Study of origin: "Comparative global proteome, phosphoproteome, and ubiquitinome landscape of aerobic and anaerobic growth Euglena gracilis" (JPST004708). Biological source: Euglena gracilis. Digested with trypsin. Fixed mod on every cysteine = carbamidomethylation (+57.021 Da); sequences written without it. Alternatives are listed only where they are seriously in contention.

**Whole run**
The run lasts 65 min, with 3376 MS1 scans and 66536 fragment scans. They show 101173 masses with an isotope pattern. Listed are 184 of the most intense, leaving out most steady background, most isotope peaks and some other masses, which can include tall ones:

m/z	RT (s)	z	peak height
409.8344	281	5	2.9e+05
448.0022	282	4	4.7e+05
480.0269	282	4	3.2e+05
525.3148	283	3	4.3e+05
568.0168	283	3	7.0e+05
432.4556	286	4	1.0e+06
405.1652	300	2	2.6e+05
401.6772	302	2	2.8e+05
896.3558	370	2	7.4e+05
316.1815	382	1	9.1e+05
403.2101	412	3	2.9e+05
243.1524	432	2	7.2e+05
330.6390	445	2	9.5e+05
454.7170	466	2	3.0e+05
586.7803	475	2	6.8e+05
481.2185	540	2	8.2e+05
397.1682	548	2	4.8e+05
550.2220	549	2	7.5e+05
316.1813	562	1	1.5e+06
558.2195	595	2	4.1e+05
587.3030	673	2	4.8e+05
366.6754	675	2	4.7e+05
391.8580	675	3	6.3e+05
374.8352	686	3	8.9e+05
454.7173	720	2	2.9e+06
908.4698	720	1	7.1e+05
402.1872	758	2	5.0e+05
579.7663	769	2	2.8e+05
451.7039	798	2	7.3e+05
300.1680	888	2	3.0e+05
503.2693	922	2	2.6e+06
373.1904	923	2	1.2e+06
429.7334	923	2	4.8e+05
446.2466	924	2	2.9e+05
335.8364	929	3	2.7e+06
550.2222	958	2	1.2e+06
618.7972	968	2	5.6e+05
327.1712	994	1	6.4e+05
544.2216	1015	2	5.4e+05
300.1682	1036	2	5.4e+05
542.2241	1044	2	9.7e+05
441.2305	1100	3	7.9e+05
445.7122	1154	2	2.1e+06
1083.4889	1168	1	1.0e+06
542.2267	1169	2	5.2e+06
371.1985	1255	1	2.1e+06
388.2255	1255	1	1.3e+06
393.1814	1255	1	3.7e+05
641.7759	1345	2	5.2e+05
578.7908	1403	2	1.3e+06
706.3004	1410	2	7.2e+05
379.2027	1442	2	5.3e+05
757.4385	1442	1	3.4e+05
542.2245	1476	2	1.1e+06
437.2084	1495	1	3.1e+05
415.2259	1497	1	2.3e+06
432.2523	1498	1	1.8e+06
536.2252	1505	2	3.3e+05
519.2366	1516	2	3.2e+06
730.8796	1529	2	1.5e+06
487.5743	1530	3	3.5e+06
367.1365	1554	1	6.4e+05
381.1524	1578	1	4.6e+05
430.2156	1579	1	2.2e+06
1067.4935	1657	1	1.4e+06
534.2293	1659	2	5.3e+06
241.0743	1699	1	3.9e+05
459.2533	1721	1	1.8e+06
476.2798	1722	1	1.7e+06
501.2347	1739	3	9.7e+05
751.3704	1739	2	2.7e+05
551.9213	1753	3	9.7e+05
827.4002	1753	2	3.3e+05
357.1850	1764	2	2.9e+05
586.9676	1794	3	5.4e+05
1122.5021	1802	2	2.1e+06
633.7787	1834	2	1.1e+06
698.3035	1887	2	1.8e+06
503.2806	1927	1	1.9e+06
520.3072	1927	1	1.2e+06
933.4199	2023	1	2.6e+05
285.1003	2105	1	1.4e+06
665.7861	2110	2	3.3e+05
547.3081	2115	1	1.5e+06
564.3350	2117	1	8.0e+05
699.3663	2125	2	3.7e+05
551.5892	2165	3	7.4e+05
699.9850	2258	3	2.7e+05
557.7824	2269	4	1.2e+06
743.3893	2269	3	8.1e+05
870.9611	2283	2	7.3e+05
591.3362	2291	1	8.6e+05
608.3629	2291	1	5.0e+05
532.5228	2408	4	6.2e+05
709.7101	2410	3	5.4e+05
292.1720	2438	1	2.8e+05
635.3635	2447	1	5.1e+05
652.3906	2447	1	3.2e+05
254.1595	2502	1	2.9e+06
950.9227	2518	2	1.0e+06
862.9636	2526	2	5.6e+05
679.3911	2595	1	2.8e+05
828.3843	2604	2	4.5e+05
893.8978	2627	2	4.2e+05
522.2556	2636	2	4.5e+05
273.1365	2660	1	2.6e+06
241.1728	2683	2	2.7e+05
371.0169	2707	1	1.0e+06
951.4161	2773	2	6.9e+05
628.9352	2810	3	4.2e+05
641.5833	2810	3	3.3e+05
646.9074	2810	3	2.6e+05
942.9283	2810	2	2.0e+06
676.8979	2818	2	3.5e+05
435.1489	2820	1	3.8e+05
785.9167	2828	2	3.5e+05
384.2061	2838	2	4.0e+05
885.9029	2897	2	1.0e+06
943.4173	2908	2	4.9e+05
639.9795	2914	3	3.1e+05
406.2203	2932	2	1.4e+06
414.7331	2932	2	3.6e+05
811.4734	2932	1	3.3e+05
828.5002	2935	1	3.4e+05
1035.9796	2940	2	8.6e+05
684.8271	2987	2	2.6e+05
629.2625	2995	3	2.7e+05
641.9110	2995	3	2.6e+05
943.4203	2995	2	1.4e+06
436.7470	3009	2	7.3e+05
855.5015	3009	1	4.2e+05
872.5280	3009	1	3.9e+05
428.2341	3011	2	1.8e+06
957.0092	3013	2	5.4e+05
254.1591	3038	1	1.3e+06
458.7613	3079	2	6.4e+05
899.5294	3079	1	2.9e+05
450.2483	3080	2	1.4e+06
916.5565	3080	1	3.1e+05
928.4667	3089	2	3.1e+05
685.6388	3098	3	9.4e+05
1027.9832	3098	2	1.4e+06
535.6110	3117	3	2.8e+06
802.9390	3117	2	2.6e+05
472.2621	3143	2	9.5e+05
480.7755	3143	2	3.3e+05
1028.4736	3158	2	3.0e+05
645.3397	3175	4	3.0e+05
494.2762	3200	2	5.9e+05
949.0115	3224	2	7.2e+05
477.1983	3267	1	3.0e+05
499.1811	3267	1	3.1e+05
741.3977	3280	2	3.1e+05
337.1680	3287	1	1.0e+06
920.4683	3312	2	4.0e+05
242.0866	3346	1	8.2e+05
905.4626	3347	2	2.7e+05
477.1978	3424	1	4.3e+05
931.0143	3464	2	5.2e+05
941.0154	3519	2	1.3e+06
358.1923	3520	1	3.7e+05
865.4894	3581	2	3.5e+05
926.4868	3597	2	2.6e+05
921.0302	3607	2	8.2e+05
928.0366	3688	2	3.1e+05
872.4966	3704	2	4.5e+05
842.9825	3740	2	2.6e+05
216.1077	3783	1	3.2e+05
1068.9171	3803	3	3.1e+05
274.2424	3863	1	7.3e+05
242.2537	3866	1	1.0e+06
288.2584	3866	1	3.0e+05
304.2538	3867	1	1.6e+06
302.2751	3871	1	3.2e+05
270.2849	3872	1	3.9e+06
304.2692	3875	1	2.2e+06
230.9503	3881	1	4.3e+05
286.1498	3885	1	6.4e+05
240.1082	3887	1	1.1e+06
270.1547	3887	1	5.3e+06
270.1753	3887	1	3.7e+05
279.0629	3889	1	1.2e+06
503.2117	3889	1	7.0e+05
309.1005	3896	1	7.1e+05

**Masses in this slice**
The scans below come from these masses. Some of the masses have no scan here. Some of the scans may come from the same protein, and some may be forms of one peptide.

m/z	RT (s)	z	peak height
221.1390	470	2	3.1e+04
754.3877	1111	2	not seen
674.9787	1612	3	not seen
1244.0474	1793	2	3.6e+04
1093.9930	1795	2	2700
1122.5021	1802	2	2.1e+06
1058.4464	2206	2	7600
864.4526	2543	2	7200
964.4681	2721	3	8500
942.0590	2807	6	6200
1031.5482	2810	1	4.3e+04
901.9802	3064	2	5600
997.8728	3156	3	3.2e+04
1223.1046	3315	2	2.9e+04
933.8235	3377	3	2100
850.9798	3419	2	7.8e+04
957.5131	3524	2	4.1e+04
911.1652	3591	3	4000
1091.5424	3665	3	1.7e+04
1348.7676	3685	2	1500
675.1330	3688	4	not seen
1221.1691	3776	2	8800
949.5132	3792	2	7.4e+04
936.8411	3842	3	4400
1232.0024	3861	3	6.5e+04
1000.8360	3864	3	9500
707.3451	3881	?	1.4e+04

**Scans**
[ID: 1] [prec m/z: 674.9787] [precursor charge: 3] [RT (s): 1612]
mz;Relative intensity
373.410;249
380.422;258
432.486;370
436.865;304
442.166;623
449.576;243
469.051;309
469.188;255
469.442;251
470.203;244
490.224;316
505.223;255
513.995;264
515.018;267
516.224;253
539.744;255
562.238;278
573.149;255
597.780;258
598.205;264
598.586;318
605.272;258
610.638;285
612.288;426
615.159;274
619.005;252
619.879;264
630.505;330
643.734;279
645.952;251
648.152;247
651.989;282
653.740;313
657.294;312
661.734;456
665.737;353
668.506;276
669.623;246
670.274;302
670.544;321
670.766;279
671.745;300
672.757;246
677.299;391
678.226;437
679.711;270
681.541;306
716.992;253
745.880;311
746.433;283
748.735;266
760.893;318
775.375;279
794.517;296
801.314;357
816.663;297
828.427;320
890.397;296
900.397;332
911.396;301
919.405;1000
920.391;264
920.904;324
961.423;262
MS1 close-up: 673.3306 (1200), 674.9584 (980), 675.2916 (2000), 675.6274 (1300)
Candidates, best first:
1. SVGTTAHHFANVMFNSM(+15.99)R, probability 60%
2. none of these, probability 40%
Fragment assignments:
442.166 y7-NH3++
505.223 b10++
562.238 b11++
645.952 y17+++
670.274 y5+
677.299 b13++
801.314 y6+
890.397 y15++
900.397 y7+
920.391 b9-H2O+

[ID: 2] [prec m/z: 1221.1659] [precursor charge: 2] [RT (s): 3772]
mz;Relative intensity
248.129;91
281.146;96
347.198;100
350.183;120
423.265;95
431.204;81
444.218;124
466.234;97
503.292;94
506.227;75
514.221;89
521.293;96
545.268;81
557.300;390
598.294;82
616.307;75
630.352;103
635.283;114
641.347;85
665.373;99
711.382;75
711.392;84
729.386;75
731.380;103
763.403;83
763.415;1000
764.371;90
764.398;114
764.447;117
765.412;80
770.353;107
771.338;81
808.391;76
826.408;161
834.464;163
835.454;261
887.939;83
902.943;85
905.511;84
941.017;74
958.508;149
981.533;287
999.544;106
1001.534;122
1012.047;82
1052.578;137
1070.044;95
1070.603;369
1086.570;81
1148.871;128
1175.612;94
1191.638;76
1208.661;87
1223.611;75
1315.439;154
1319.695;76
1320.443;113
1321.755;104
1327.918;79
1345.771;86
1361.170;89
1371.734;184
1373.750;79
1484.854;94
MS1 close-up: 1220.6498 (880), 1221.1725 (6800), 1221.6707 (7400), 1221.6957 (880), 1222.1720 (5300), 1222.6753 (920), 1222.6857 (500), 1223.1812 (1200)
Candidates, best first:
1. TTLQITADLLYQVFAPYGVVTK, probability 90%
Fragment assignments:
641.347 b6-NH3+
711.392 b7-H2O+
763.415 y7+
834.464 y8+
981.533 y9+
999.544 y18++
1052.578 b10-H2O+
1070.603 b10+
1191.638 y11-NH3+
1208.661 y11+
1371.734 y12+

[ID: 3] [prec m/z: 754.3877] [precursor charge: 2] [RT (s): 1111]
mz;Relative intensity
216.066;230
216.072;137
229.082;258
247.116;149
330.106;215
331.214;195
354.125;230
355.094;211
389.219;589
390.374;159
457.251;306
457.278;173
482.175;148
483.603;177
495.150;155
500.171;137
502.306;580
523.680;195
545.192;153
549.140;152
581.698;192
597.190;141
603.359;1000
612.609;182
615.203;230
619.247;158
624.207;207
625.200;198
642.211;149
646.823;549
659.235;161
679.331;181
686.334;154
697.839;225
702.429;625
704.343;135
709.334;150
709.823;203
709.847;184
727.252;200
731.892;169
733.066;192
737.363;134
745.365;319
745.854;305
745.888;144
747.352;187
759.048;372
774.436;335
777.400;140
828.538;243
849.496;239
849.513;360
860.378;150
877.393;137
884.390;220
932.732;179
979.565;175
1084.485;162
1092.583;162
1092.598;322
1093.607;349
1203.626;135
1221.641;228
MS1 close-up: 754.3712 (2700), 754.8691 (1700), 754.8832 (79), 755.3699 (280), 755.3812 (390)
Candidates, best first:
1. TNAENEFVTIKK(+114.04), probability 60%
2. TNAENEFVTIK(+114.04)K, probability 35%
Fragment assignments under the best match:
502.306 y3+
603.359 y4+
642.211 b6-NH3+
646.823 y10++
659.235 b6+
702.429 y5+
745.365 precursor-H2O++
745.854 precursor-H2O++ 13C
745.888 precursor-NH3++
849.513 y6+
1092.598 y8+
1093.607 y8+ 13C
1203.626 y9-H2O+
1221.641 y9+

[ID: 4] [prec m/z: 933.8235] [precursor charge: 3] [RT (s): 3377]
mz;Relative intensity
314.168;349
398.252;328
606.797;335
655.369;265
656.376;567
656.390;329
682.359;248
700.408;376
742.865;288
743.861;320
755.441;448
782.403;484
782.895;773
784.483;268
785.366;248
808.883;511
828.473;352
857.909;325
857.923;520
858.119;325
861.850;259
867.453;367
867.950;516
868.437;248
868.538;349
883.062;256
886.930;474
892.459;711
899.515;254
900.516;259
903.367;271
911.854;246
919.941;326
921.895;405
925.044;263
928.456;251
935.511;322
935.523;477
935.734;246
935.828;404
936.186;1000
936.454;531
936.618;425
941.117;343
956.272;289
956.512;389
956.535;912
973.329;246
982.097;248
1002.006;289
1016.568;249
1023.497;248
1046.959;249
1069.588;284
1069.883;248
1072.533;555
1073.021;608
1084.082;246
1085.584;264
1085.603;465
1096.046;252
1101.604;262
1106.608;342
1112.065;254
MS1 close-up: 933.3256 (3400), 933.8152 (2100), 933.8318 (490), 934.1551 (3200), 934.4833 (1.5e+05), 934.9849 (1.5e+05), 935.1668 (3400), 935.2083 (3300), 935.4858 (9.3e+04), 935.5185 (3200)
Candidates, best first:
1. VAEVFHGRLAMLCMVGCIVPELLGK, probability 60%
2. none of these, probability 40%
Fragment assignments:
656.390 y6+
742.865 b13++
755.441 y7+
857.923 b15++
868.538 y8+
886.930 y16-H2O++
1072.533 b19++
1073.021 b19++ 13C
1085.603 y10+
1112.065 b20-H2O++

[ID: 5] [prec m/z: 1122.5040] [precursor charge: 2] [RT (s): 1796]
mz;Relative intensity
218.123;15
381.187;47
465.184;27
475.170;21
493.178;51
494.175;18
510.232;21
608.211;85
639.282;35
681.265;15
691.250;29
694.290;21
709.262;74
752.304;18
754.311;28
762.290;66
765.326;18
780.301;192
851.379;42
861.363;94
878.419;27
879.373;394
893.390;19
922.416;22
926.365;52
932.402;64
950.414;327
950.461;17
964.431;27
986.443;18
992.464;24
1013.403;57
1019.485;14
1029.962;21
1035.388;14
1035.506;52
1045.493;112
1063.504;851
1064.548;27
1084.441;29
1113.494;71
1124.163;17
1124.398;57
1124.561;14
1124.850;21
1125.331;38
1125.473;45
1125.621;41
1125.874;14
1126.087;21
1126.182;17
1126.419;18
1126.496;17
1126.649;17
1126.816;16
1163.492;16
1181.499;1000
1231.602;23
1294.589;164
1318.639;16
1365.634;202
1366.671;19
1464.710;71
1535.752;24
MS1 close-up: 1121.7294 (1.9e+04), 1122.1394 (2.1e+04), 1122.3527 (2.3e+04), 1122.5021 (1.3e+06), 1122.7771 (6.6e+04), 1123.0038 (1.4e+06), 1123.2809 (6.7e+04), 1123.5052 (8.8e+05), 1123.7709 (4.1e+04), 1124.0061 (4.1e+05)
Candidates, best first:
1. GGASGYDTAVALPASGDDEEYAK, probability 99%
Fragment assignments:
608.211 b7+
639.282 y5+
691.250 b8-H2O+
709.262 b8+
754.311 y6+
762.290 b9-H2O+
780.301 b9+
851.379 a10+
861.363 b10-H2O+
879.373 b10+
922.416 a11+
926.365 y8+
932.402 b11-H2O+
950.414 b11+
986.443 y19++
1013.403 y9+
1029.962 y20++
1035.506 a12+
1045.493 b12-H2O+
1063.504 b12+
1084.441 y10+
1113.494 precursor-H2O++
1163.492 y11-H2O+
1181.499 y11+
1231.602 b14+
1294.589 y12+
1318.639 b15+
1365.634 y13+
1464.710 y14+
1535.752 y15+

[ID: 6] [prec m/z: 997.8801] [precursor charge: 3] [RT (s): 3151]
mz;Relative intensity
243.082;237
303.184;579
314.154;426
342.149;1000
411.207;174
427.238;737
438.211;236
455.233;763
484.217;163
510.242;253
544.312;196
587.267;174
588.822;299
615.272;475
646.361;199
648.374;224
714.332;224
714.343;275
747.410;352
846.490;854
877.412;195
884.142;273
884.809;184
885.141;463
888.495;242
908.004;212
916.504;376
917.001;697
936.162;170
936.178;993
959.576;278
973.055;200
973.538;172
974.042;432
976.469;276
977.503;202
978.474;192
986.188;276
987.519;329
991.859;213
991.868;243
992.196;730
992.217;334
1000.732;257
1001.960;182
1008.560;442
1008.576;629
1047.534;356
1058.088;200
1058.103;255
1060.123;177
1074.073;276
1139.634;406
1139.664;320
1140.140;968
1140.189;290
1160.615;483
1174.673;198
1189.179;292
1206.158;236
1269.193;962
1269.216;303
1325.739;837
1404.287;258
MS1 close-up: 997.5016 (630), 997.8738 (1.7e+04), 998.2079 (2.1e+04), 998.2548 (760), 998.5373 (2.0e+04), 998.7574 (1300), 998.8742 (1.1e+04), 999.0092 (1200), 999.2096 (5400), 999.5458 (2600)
Candidates, best first:
1. GQGVICVYVAIGQKASSVSQIVTTLEKR, probability 90%
Fragment assignments:
544.312 y9++
615.272 b6+
646.361 y5+
714.343 b7+
747.410 y6+
846.490 y7+
877.412 b8+
908.004 y17-NH3++
916.504 y17++
917.001 y17++ 13C
936.178 y26+++
959.576 y8+
973.055 y18++
976.469 b9+
991.868 precursor-H2O+++
992.196 precursor-NH3+++
992.217 precursor-H2O+++ 13C
1008.576 y19++
1047.534 b10+
1058.103 y20++
1139.634 y21++
1140.140 y21++ 13C
1160.615 b11+
1174.673 y10+
1189.179 y22++
1269.193 y23++
1325.739 y24++

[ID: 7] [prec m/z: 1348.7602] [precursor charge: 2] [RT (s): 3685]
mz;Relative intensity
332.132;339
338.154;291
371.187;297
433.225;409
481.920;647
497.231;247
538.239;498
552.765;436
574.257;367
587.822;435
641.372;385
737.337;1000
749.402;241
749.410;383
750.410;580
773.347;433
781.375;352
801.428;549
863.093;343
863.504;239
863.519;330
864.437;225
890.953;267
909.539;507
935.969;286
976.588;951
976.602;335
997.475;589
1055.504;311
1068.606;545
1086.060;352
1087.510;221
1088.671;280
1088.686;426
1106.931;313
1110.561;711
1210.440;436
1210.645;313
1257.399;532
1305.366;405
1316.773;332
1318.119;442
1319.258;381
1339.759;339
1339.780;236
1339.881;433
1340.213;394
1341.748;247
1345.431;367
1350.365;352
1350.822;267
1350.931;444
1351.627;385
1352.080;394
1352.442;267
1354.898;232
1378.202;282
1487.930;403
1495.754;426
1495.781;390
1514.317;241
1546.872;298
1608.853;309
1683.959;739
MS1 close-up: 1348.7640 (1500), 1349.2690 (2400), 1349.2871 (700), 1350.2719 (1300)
Candidates, best first:
1. LVHAQSILLILGTQVLLM(+15.99)GAAEAYR, probability 90%
Fragment assignments:
737.337 y7+
749.410 b7+
997.475 y9+
1088.686 b10+
1110.561 y10+
1316.773 precursor-CH4SO++
1339.759 precursor-H2O++
1340.213 precursor-NH3++
1487.930 b14+
1495.754 y14+
1608.853 y15+

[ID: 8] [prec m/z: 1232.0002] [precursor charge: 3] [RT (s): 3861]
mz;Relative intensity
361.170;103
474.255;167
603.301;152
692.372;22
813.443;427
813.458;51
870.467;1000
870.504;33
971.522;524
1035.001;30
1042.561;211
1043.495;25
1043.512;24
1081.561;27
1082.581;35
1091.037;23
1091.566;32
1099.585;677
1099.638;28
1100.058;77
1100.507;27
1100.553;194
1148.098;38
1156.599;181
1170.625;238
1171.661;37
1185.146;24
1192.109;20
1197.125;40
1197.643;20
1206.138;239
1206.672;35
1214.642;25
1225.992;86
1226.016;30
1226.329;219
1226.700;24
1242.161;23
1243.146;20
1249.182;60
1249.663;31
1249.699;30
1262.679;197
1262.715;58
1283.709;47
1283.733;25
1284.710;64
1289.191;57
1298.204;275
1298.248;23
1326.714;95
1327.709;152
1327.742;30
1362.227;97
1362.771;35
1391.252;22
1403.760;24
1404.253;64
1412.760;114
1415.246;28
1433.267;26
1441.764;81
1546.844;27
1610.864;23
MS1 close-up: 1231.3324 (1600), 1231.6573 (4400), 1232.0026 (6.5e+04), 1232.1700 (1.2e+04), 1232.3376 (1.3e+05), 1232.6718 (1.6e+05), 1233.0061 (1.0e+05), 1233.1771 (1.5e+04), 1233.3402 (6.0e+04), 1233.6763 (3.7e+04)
Candidates, best first:
1. GVAWYDAVHTPDPITLTTFLLVLAGATGPIELWR, probability 90%
Fragment assignments:
813.458 y6+
870.467 y7+
971.522 y8+
1042.561 y9+
1043.512 b19++
1081.561 y10-H2O+
1082.581 y10-NH3+
1091.037 b20-H2O++
1099.585 y10+
1100.058 b20++
1100.507 b10+
1100.553 b20++ 13C
1156.599 b21++
1170.625 y11+
1197.125 b22-H2O++
1197.643 b22-H2O++ 13C
1206.138 b22++
1225.992 precursor-H2O+++
1226.329 precursor-NH3+++
1249.182 y23++
1249.663 y23++ 13C
1249.699 y23++ 13C
1262.679 b23++
1283.709 y12+
1284.710 y12+ 13C
1289.191 b24-H2O++
1298.204 b24++
1326.714 b25++
1362.227 b26++
1403.760 b27-H2O++
1404.253 b27-H2O++ 13C
1412.760 b27++
1610.864 b31++

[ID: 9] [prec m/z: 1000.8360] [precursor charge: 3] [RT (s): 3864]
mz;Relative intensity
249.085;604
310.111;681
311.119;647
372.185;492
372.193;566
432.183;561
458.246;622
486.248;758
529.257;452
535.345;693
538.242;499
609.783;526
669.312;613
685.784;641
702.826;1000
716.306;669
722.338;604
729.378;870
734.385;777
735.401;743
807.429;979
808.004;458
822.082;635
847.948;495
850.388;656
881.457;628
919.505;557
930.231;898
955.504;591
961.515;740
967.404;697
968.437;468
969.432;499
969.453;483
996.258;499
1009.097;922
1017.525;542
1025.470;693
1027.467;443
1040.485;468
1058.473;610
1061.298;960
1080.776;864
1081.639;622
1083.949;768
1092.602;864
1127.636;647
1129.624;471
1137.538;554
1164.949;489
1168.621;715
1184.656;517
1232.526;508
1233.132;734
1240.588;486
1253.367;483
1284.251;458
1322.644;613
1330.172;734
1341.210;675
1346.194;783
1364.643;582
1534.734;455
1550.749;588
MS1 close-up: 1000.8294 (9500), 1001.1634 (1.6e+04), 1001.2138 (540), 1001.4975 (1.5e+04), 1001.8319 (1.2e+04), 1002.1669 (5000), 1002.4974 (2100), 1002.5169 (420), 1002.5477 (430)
Candidates, best first:
1. LAMLGIVGCIVPELFFSQGPWFDLSGF, probability 60%
2. none of these, probability 40%
Fragment assignments:
538.242 y5+
968.437 y8+
969.432 y8+ 13C
969.453 y8+ 13C
1025.470 y9+
1127.636 b11+
1240.588 y11+
1534.734 y13+

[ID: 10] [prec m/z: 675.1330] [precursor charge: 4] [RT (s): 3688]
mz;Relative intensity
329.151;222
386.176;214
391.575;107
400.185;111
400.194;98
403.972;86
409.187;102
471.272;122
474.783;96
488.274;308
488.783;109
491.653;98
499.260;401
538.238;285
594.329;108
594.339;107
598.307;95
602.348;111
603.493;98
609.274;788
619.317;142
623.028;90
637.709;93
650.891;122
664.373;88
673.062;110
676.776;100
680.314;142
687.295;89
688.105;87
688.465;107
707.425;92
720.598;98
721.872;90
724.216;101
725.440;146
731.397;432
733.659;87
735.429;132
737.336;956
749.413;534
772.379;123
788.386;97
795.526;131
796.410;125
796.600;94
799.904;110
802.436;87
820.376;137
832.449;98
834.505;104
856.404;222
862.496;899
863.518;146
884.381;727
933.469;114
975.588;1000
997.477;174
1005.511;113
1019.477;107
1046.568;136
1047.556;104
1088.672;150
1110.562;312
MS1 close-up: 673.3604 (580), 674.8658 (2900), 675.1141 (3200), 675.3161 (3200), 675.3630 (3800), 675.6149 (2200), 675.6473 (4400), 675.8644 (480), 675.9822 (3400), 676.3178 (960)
Candidates, best first:
1. LVHAQSILLILGTQVLLM(+15.99)GAAEAYR isolated at M+1, probability 80%
2. none of these, probability 20%
Fragment assignments:
499.260 y9++
538.238 y4+
609.274 y5+
619.317 b6-NH3+
680.314 y6+
731.397 b7-H2O+
735.429 b14-H2O++
737.336 y7+
749.413 b7+
796.410 y15-NH3++
820.376 y8-CH4SO+
834.505 a8+
862.496 b8+
884.381 y8+
933.469 y9-CH4SO+
975.588 b9+
997.477 y9+
1088.672 b10+
1110.562 y10+

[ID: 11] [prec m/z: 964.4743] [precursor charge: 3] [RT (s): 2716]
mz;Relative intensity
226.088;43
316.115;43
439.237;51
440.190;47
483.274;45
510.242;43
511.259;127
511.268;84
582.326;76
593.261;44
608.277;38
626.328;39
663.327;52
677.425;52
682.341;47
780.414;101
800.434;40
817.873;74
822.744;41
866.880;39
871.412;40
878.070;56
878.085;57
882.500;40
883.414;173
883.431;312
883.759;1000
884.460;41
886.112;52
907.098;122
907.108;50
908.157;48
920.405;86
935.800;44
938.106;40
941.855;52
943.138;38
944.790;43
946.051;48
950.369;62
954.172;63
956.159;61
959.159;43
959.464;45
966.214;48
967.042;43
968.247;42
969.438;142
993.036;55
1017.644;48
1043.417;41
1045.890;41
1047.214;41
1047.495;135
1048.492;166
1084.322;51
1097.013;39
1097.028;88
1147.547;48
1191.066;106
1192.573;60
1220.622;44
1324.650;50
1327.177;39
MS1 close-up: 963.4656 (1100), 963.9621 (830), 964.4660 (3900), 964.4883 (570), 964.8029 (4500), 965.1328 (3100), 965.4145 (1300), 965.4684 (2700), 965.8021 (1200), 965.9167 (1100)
Candidates, best first:
1. ATAPGLSTVGVVGM(+15.99)GAMGHGIAQMTAAAGYK, probability 35%
2. ATAPGLSTVGVVGMGAMGHGIAQM(+15.99)TAAAGYK, probability 30%
3. ATAPGLSTVGVVGMGAM(+15.99)GHGIAQMTAAAGYK, probability 25%
Fragment assignments under the best match:
663.327 y7-H2O+
780.414 b9-H2O+
817.873 y17++
883.431 y28+++
907.108 y29+++
943.138 precursor-CH4SO+++
969.438 y20++
1047.495 y22++
1097.028 y23++
1147.547 y24++
1191.066 y25++
1324.650 y28++

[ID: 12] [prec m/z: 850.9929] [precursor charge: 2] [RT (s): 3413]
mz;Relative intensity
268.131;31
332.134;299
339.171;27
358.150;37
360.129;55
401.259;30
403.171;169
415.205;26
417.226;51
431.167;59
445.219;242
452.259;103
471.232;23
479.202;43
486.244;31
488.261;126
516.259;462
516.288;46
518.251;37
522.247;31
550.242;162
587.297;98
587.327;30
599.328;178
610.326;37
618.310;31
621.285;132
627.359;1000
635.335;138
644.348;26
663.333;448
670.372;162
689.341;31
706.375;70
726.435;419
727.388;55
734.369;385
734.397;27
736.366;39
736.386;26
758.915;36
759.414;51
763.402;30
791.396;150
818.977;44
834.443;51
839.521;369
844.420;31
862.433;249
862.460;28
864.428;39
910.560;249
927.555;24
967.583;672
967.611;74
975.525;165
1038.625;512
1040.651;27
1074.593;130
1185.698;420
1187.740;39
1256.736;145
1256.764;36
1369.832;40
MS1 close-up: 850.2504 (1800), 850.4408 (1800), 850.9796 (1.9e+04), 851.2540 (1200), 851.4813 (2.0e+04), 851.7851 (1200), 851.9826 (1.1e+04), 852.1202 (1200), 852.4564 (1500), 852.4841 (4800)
Candidates, best first:
1. LAM(+15.99)LAFAGALVPELLR, probability 99%
Fragment assignments:
516.288 b5+
627.359 y5+
663.333 b6+
726.435 y6+
734.397 b7+
758.915 y14++
759.414 y14++ 13C
763.402 a8+
791.396 b8+
818.977 precursor-CH4SO++
834.443 a9+
839.521 y7+
844.420 b9-H2O+
862.460 b9+
910.560 y8+
967.583 y9+
975.525 b10+
1038.625 y10+
1074.593 b11+
1185.698 y11+
1256.736 y12+
1369.832 y13+

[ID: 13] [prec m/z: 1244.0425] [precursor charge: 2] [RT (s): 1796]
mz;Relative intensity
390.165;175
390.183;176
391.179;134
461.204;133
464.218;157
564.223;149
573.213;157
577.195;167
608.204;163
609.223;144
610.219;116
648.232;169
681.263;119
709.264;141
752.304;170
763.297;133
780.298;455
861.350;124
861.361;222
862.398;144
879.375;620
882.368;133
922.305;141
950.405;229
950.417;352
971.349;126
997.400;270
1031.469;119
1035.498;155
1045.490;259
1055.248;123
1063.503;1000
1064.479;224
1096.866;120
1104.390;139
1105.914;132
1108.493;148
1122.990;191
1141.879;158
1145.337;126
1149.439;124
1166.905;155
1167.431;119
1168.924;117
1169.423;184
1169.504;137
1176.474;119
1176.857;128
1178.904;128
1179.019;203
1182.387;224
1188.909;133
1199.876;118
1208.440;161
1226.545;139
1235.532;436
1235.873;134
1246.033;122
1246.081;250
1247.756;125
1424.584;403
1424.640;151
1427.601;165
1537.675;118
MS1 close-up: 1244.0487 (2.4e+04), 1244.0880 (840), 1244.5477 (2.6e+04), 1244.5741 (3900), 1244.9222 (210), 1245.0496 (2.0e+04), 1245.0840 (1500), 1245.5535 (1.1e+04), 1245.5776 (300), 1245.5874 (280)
Against scan 5, this peptide measures about 243.08 Da heavier. Recurring here: that scan's b7+, b8+, b9+, b10+, b11+ and b12+. Shifted by that mass: scan 5's y5+ to 882.368 (y6+ here), y6+ to 997.400 (y7+ here), y8+ to 1169.423 (y9+ here), y11+ to 1424.584 (y12+ here), y12+ to 1537.675 (y13+ here).
Candidates, best first:
1. GGASGYDTAVALPASGDDEEYAK(+114.04)E, probability 90%
Fragment assignments:
390.183 y2+
608.204 b7+
709.264 b8+
752.304 a9+
780.298 b9+
861.361 b10-H2O+
879.375 b10+
882.368 y6+
950.417 b11+
997.400 y7+
1035.498 a12+
1045.490 b12-H2O+
1063.503 b12+
1169.423 y9+
1235.532 precursor-NH3++
1424.584 y12+
1537.675 y13+

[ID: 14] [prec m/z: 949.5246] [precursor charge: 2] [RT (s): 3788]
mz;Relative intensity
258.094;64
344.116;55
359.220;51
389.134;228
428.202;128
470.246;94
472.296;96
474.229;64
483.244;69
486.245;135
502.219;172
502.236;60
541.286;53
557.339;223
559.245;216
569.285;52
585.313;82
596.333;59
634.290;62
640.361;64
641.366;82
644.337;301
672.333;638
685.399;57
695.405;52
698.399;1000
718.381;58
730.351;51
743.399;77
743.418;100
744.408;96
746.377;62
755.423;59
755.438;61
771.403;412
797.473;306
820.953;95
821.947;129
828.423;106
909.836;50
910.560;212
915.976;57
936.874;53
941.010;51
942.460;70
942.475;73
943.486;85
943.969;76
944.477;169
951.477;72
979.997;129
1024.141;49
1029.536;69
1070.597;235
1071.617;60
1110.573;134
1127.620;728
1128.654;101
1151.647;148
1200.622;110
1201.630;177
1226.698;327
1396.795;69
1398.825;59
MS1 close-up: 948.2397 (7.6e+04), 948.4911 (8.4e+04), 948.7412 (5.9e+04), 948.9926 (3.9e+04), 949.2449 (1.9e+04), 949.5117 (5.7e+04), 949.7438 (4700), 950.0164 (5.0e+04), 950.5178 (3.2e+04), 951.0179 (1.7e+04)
Candidates, best first:
1. WAMLGIVGCIVPELLAR, probability 99%
Fragment assignments:
502.236 b4+
559.245 b5+
672.333 b6+
698.399 y6+
743.418 a7+
755.438 y14++
771.403 b7+
797.473 y7+
820.953 y15++
828.423 b8+
910.560 y8+
941.010 precursor-NH3++
1070.597 y9+
1071.617 y9+ 13C
1110.573 y10-NH3+
1127.620 y10+
1200.622 b11+
1226.698 y11+
1396.795 y13+

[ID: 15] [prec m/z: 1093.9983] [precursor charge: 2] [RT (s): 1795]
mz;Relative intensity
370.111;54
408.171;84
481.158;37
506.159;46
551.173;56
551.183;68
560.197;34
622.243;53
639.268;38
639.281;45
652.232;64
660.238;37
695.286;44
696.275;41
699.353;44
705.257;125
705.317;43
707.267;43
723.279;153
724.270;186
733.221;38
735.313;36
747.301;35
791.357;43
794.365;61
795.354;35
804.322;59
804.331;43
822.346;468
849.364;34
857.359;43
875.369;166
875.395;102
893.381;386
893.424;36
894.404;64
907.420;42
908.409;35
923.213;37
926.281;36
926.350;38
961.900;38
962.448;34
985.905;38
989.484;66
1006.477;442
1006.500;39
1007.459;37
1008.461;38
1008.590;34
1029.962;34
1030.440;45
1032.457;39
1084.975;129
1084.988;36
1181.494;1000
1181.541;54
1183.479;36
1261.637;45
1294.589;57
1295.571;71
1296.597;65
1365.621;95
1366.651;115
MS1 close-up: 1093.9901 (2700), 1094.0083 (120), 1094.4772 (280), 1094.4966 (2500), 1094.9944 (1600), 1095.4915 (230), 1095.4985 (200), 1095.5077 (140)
Relative to scan 5, the neutral mass is about 57.01 Da lighter. The peaks in common include scan 5's y5+, y8+, y11+, y12+, y13+ and y20++. Shifted by that mass: that scan's b9+ to 723.279 (b8+ here), b10+ to 822.346 (b9+ here), b12+ to 1006.477 (b11+ here), b15+ to 1261.637 (b14+ here).
Candidates, best first:
1. GASGYDTAVALPASGDDEEYAK, probability 80%
2. none of these, probability 20%
Fragment assignments:
551.183 b6+
622.243 y5-NH3+
639.268 y12-NH3++
639.281 y5+
652.232 b7+
695.286 a8+
705.257 b8-H2O+
723.279 b8+
794.365 a9+
804.331 b9-H2O+
822.346 b9+
875.395 b10-H2O+
893.381 b10+
926.350 y8+
1006.477 b11+
1029.962 y20++
1084.988 precursor-H2O++
1181.494 y11+
1261.637 b14+
1294.589 y12+
1295.571 y12+ 13C
1365.621 y13+

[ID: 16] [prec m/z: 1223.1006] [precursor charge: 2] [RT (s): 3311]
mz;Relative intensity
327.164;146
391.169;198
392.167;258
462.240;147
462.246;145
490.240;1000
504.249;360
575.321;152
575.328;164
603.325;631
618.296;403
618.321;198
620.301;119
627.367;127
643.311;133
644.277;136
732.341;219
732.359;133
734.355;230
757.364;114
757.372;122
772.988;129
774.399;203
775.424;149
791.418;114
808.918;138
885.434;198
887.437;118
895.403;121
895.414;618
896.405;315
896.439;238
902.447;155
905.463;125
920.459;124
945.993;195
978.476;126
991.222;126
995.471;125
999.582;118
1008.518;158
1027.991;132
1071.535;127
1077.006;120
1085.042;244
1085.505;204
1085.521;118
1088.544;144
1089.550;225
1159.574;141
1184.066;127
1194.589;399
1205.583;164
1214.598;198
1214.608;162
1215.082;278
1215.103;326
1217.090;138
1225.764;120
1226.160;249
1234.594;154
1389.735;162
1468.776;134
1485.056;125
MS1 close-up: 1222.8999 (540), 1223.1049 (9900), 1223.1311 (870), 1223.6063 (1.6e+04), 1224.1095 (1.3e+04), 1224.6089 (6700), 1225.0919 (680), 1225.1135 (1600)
Candidates, best first:
1. YINVIGNQWYWIYNNIESR, probability 99%
Fragment assignments:
603.325 b5+
618.321 y5+
732.359 y6+
757.372 b7-NH3+
774.399 b7+
885.434 b8-NH3+
895.414 y7+
896.405 y7+ 13C
902.447 b8+
978.476 y15++
1008.518 y8+
1027.991 y16++
1071.535 b9-NH3+
1085.042 y17++
1088.544 b9+
1194.589 y9+
1214.598 precursor-NH3++
1215.082 precursor-NH3++ 13C
1215.103 precursor-NH3++ 13C
1234.594 b10-NH3+

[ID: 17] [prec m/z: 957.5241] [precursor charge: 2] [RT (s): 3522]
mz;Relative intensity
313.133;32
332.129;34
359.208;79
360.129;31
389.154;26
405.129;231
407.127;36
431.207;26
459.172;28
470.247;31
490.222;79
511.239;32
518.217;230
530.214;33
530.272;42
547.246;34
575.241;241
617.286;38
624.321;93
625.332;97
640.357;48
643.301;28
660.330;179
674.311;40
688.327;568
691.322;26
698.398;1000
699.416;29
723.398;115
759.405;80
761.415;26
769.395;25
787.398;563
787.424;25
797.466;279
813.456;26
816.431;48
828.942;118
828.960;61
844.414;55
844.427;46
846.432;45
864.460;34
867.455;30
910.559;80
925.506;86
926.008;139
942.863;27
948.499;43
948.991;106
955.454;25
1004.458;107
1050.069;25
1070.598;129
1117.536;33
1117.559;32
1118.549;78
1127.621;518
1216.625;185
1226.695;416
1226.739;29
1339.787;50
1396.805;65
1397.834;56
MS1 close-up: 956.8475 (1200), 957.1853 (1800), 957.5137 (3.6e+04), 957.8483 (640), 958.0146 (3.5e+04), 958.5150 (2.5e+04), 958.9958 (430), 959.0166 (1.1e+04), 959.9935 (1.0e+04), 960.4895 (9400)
Against scan 14, this peptide measures about 16.00 Da heavier. Recurring here: scan 14's y6+, y7+, y8+, y9+, y10+, y11+ and y13+. Shifted by that mass, divided by the ion's charge: scan 14's b6+ to 688.327, b8+ to 844.427, b11+ to 1216.625, y15++ to 828.960.
Candidates, best first:
1. WAM(+15.99)LGIVGCIVPELLAR, probability 99%
Fragment assignments:
470.247 CIVP internal
688.327 b6+
698.398 y6+
769.395 b7-H2O+
787.424 b7+
797.466 y7+
816.431 a8+
828.960 y15++
844.427 b8+
864.460 y16++
910.559 y8+
925.506 precursor-CH4SO++
926.008 precursor-CH4SO++ 13C
948.499 precursor-H2O++
948.991 precursor-NH3++
1004.458 b9+
1070.598 y9+
1117.559 b10+
1127.621 y10+
1216.625 b11+
1226.695 y11+
1339.787 y12+
1396.805 y13+

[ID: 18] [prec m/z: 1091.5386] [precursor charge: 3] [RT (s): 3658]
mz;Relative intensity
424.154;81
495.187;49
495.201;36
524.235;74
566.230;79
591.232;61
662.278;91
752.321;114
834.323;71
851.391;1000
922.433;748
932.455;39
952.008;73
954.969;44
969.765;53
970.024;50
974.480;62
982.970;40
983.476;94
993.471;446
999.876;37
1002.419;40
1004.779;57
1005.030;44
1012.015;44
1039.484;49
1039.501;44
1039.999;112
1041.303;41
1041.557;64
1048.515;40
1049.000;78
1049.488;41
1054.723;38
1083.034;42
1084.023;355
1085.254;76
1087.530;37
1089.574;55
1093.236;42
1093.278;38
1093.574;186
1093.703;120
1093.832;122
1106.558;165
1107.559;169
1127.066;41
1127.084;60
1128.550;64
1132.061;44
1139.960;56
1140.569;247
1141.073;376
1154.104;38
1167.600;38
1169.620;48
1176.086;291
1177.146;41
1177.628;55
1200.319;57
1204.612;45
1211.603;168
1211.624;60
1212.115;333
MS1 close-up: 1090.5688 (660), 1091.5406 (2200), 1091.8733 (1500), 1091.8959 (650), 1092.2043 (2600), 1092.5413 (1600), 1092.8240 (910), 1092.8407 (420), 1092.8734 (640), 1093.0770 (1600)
Candidates, best first:
1. GAWFEAGDSVDGLKLGFITMAIAAPTEYWR, probability 90%
Fragment assignments:
662.278 b6+
834.323 b8+
851.391 y6+
922.433 y7+
932.455 b18++
974.480 b19-NH3++
982.970 b19++
993.471 y8+
1002.419 b10-H2O+
1039.501 b20-H2O++
1039.999 b20-NH3++
1048.515 b20++
1049.000 b20++ 13C
1049.488 b20++ 13C2
1084.023 b21++
1106.558 y9+
1107.559 y9+ 13C
1127.084 y20++
1132.061 b22-NH3++
1140.569 b22++
1141.073 b22++ 13C
1176.086 b23++
1211.603 b24++
1211.624 y22-NH3++
1212.115 b24++ 13C

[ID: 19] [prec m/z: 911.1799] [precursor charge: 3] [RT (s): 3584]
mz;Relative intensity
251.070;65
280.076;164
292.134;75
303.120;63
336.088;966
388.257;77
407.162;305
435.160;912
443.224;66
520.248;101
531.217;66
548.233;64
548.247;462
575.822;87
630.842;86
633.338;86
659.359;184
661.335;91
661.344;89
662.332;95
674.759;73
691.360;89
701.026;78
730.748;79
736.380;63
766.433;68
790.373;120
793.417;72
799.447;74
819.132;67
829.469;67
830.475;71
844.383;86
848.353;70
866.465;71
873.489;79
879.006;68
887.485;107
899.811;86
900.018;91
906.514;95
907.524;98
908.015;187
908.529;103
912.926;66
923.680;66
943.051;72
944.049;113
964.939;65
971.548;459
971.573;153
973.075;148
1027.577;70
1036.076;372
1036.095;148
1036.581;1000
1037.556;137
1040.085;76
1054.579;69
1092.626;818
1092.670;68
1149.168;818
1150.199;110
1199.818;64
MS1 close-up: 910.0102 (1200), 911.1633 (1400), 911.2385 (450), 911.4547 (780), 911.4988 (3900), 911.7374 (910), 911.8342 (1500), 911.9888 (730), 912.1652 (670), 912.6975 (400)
Candidates, best first:
1. DYGVLIEGAGVALRGLFIIDGEGKLR, probability 90%
Fragment assignments:
548.247 b5+
630.842 y11++
659.359 y6+
661.344 b6+
736.380 b15++
790.373 b7+
829.469 y15++
866.465 b17++
879.006 y16++
887.485 y8+
907.524 y17++
908.015 y17++ 13C
908.529 y17++ 13C2
943.051 y18++
971.573 y19++
1027.577 y20-NH3++
1036.095 y20++
1092.626 y21++
1149.168 y22++

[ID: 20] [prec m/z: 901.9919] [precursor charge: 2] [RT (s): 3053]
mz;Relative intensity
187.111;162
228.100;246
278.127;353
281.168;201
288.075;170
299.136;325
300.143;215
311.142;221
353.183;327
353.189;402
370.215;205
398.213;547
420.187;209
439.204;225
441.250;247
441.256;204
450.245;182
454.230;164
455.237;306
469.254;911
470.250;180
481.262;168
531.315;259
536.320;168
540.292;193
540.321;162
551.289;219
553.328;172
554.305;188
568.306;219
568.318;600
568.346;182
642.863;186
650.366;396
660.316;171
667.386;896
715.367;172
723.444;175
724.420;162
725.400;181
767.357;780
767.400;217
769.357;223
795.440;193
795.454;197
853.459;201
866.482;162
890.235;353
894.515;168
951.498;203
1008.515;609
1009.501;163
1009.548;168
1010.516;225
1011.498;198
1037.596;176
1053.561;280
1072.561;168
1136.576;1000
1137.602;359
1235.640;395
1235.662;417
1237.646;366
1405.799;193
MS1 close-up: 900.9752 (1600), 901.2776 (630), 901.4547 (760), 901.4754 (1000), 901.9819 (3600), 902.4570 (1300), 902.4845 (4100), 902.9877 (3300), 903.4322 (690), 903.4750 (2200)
Candidates, best first:
1. ALNVAVVGAGLAGM(+15.99)ITAMK, probability 90%
2. ALNVAVVGAGLAGMITAM(+15.99)K, probability 10%
Fragment assignments under the best match:
281.168 b3-H2O+
450.245 y4+
540.292 y11++
568.346 b6+
650.366 b7-NH3+
724.420 b8+
767.400 y7+
795.454 b9+
866.482 y18++
951.498 y9+
1008.515 y10+
1009.501 y10+ 13C
1136.576 y12+
1235.640 y13+
1405.799 y15+

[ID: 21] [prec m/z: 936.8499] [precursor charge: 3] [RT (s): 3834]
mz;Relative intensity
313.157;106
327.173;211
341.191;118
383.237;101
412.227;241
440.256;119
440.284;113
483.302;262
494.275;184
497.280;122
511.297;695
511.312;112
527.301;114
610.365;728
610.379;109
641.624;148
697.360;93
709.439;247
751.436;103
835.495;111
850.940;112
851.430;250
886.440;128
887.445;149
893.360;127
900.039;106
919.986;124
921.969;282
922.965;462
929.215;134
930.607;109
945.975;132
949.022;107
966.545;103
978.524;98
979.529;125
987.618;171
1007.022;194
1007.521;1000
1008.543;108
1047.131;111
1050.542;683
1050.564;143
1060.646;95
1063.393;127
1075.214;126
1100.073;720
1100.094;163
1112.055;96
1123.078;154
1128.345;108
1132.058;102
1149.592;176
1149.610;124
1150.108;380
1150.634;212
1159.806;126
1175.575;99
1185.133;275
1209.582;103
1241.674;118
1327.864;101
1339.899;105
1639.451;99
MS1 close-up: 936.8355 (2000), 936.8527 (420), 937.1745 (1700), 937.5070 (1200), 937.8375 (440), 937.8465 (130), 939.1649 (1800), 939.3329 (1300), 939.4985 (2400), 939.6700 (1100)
Candidates, best first:
1. VVQLAVVSGIAAPAISAALAYFDSYRR, probability 90%
Fragment assignments:
440.284 b4+
494.275 y3+
511.312 b5+
610.379 b6+
709.439 b7+
835.495 b9-H2O+
850.940 y15++
886.440 y16++
921.969 y17++
978.524 y18++
1007.022 y19++
1050.542 y20++
1100.073 y21++
1149.610 y22++
1185.133 y23++
1241.674 y24++

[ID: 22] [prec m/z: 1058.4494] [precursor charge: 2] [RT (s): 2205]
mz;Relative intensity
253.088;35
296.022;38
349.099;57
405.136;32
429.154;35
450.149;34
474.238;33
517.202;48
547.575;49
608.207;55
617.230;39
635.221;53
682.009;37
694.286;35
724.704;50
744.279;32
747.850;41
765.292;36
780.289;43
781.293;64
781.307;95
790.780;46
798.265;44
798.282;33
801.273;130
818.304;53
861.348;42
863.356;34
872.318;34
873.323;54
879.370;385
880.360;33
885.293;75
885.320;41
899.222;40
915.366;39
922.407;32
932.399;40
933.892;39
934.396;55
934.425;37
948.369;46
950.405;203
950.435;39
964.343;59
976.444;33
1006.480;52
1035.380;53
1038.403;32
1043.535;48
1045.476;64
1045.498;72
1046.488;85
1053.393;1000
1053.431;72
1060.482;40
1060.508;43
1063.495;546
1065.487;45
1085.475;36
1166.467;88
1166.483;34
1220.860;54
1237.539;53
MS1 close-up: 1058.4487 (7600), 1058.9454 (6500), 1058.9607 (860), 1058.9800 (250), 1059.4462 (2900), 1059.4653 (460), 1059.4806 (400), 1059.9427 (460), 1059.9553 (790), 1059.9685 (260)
Relative to scan 5, the neutral mass is about 128.11 Da lighter. Recurring here: scan 5's b9+, b10+, b11+ and b12+. Shifted by that mass: that scan's y11+ to 1053.393 (y10+ here), y12+ to 1166.483 (y11+ here), y13+ to 1237.539 (y12+ here).
Candidates, best first:
1. GGASGYDTAVALPASGDDEEYA, probability 90%
Fragment assignments:
608.207 y5-H2O+
780.289 b9+
798.282 y7+
861.348 b10-H2O+
879.370 b10+
880.360 b10+ 13C
885.320 y8+
932.399 b11-H2O+
950.435 b11+
1035.380 y10-H2O+
1045.498 b12-H2O+
1046.488 b12-H2O+ 13C
1053.393 y10+
1063.495 b12+
1166.483 y11+
1237.539 y12+

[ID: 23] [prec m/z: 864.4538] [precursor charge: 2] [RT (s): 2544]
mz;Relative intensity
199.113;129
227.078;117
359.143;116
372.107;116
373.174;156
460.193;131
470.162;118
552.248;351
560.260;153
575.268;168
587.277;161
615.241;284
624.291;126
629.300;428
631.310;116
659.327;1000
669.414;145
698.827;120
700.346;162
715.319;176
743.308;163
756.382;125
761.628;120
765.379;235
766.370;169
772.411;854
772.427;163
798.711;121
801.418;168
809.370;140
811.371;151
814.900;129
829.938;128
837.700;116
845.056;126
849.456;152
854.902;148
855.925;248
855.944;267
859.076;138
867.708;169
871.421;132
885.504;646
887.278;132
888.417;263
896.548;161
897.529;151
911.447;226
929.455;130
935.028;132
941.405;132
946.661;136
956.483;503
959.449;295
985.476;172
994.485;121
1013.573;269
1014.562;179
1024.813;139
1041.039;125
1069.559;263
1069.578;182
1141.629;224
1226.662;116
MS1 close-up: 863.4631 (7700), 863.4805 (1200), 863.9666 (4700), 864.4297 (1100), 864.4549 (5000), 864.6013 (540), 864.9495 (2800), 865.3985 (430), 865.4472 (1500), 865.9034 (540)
Candidates, best first:
1. VVCEVQQLLGDNVVR, probability 99%
Fragment assignments:
587.277 b5+
659.327 y6+
715.319 b6+
756.382 y13-H2O++
765.379 y13++
772.427 y7+
814.900 y14++
855.944 precursor-NH3++
885.504 y8+
956.483 b8+
1013.573 y9+
1014.562 y9+ 13C
1069.578 b9+
1141.629 y10+

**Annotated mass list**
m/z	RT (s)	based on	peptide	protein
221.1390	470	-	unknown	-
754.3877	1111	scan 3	TNAENEFVTIKK(+114.04) (site uncertain)	KRT1 of Homo sapiens (or a close relative), a contaminant
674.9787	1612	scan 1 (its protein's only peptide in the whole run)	SVGTTAHHFANVMFNSM(+15.99)R (uncertain)	Beta-1,3-glucan phosphorylase (A0A8D4WWT7), if the peptide is right (rests on one peptide)
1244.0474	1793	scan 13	GGASGYDTAVALPASGDDEEYAK(+114.04)E	PSBO
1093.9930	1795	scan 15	GASGYDTAVALPASGDDEEYAK (uncertain)	PSBO, if the peptide is right
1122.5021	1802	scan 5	GGASGYDTAVALPASGDDEEYAK	PSBO
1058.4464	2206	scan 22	GGASGYDTAVALPASGDDEEYA	PSBO
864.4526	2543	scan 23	VVCEVQQLLGDNVVR	atpB
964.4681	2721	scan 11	ATAPGLSTVGVVGM(+15.99)GAMGHGIAQMTAAAGYK (site uncertain)	3-hydroxyacyl-CoA dehydrogenase (Q84T13)
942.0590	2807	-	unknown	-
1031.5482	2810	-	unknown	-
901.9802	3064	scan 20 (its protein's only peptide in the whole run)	ALNVAVVGAGLAGM(+15.99)ITAMK (site uncertain)	crtQ (rests on one peptide)
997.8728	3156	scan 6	GQGVICVYVAIGQKASSVSQIVTTLEKR	atpA
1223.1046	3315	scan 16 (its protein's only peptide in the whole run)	YINVIGNQWYWIYNNIESR	COXII (rests on one peptide)
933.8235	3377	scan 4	VAEVFHGRLAMLCMVGCIVPELLGK (uncertain)	Chloroplast light-harvesting complex I protein Lhca1 (A4QPI5), if the peptide is right
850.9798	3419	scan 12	LAM(+15.99)LAFAGALVPELLR	Lhca9
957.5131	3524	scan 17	WAM(+15.99)LGIVGCIVPELLAR	Chloroplast light-harvesting complex II protein Lhcbm3 (A4QPH9)
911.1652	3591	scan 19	DYGVLIEGAGVALRGLFIIDGEGKLR	prx1
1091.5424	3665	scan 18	GAWFEAGDSVDGLKLGFITMAIAAPTEYWR	Chloroplast light-harvesting complex I protein Lhca1 (A4QPI5)
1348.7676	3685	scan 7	LVHAQSILLILGTQVLLM(+15.99)GAAEAYR	Chloroplast light-harvesting complex II protein Lhcbm5 (A4QPI2)
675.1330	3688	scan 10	LVHAQSILLILGTQVLLM(+15.99)GAAEAYR isolated at M+1 (uncertain)	Chloroplast light-harvesting complex II protein Lhcbm5 (A4QPI2), if the peptide is right
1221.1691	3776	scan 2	TTLQITADLLYQVFAPYGVVTK	PTBP-F
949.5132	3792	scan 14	WAMLGIVGCIVPELLAR	Chloroplast light-harvesting complex II protein Lhcbm3 (A4QPH9)
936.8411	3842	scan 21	VVQLAVVSGIAAPAISAALAYFDSYRR	gnd
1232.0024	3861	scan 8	GVAWYDAVHTPDPITLTTFLLVLAGATGPIELWR	Lhca9
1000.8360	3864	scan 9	LAMLGIVGCIVPELFFSQGPWFDLSGF (uncertain)	a variant or close relative of Chloroplast light-harvesting complex I protein Lhca1 (A4QPI5), if the peptide is right
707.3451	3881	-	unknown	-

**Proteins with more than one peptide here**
- Scans 5, 13 and 22: 3 peptides of Oxygen-evolving enhancer protein 1, chloroplastic (PSBO, P46483, Euglena gracilis). These scans cover residues 253-276 of its 338 residues. Scan 15 may belong here too.
- Scans 8 and 12: 2 peptides of Chloroplast light-harvesting complex I protein (Lhca9, A8HPE0, Euglena gracilis). These scans cover residues 21-70 of its 556 residues.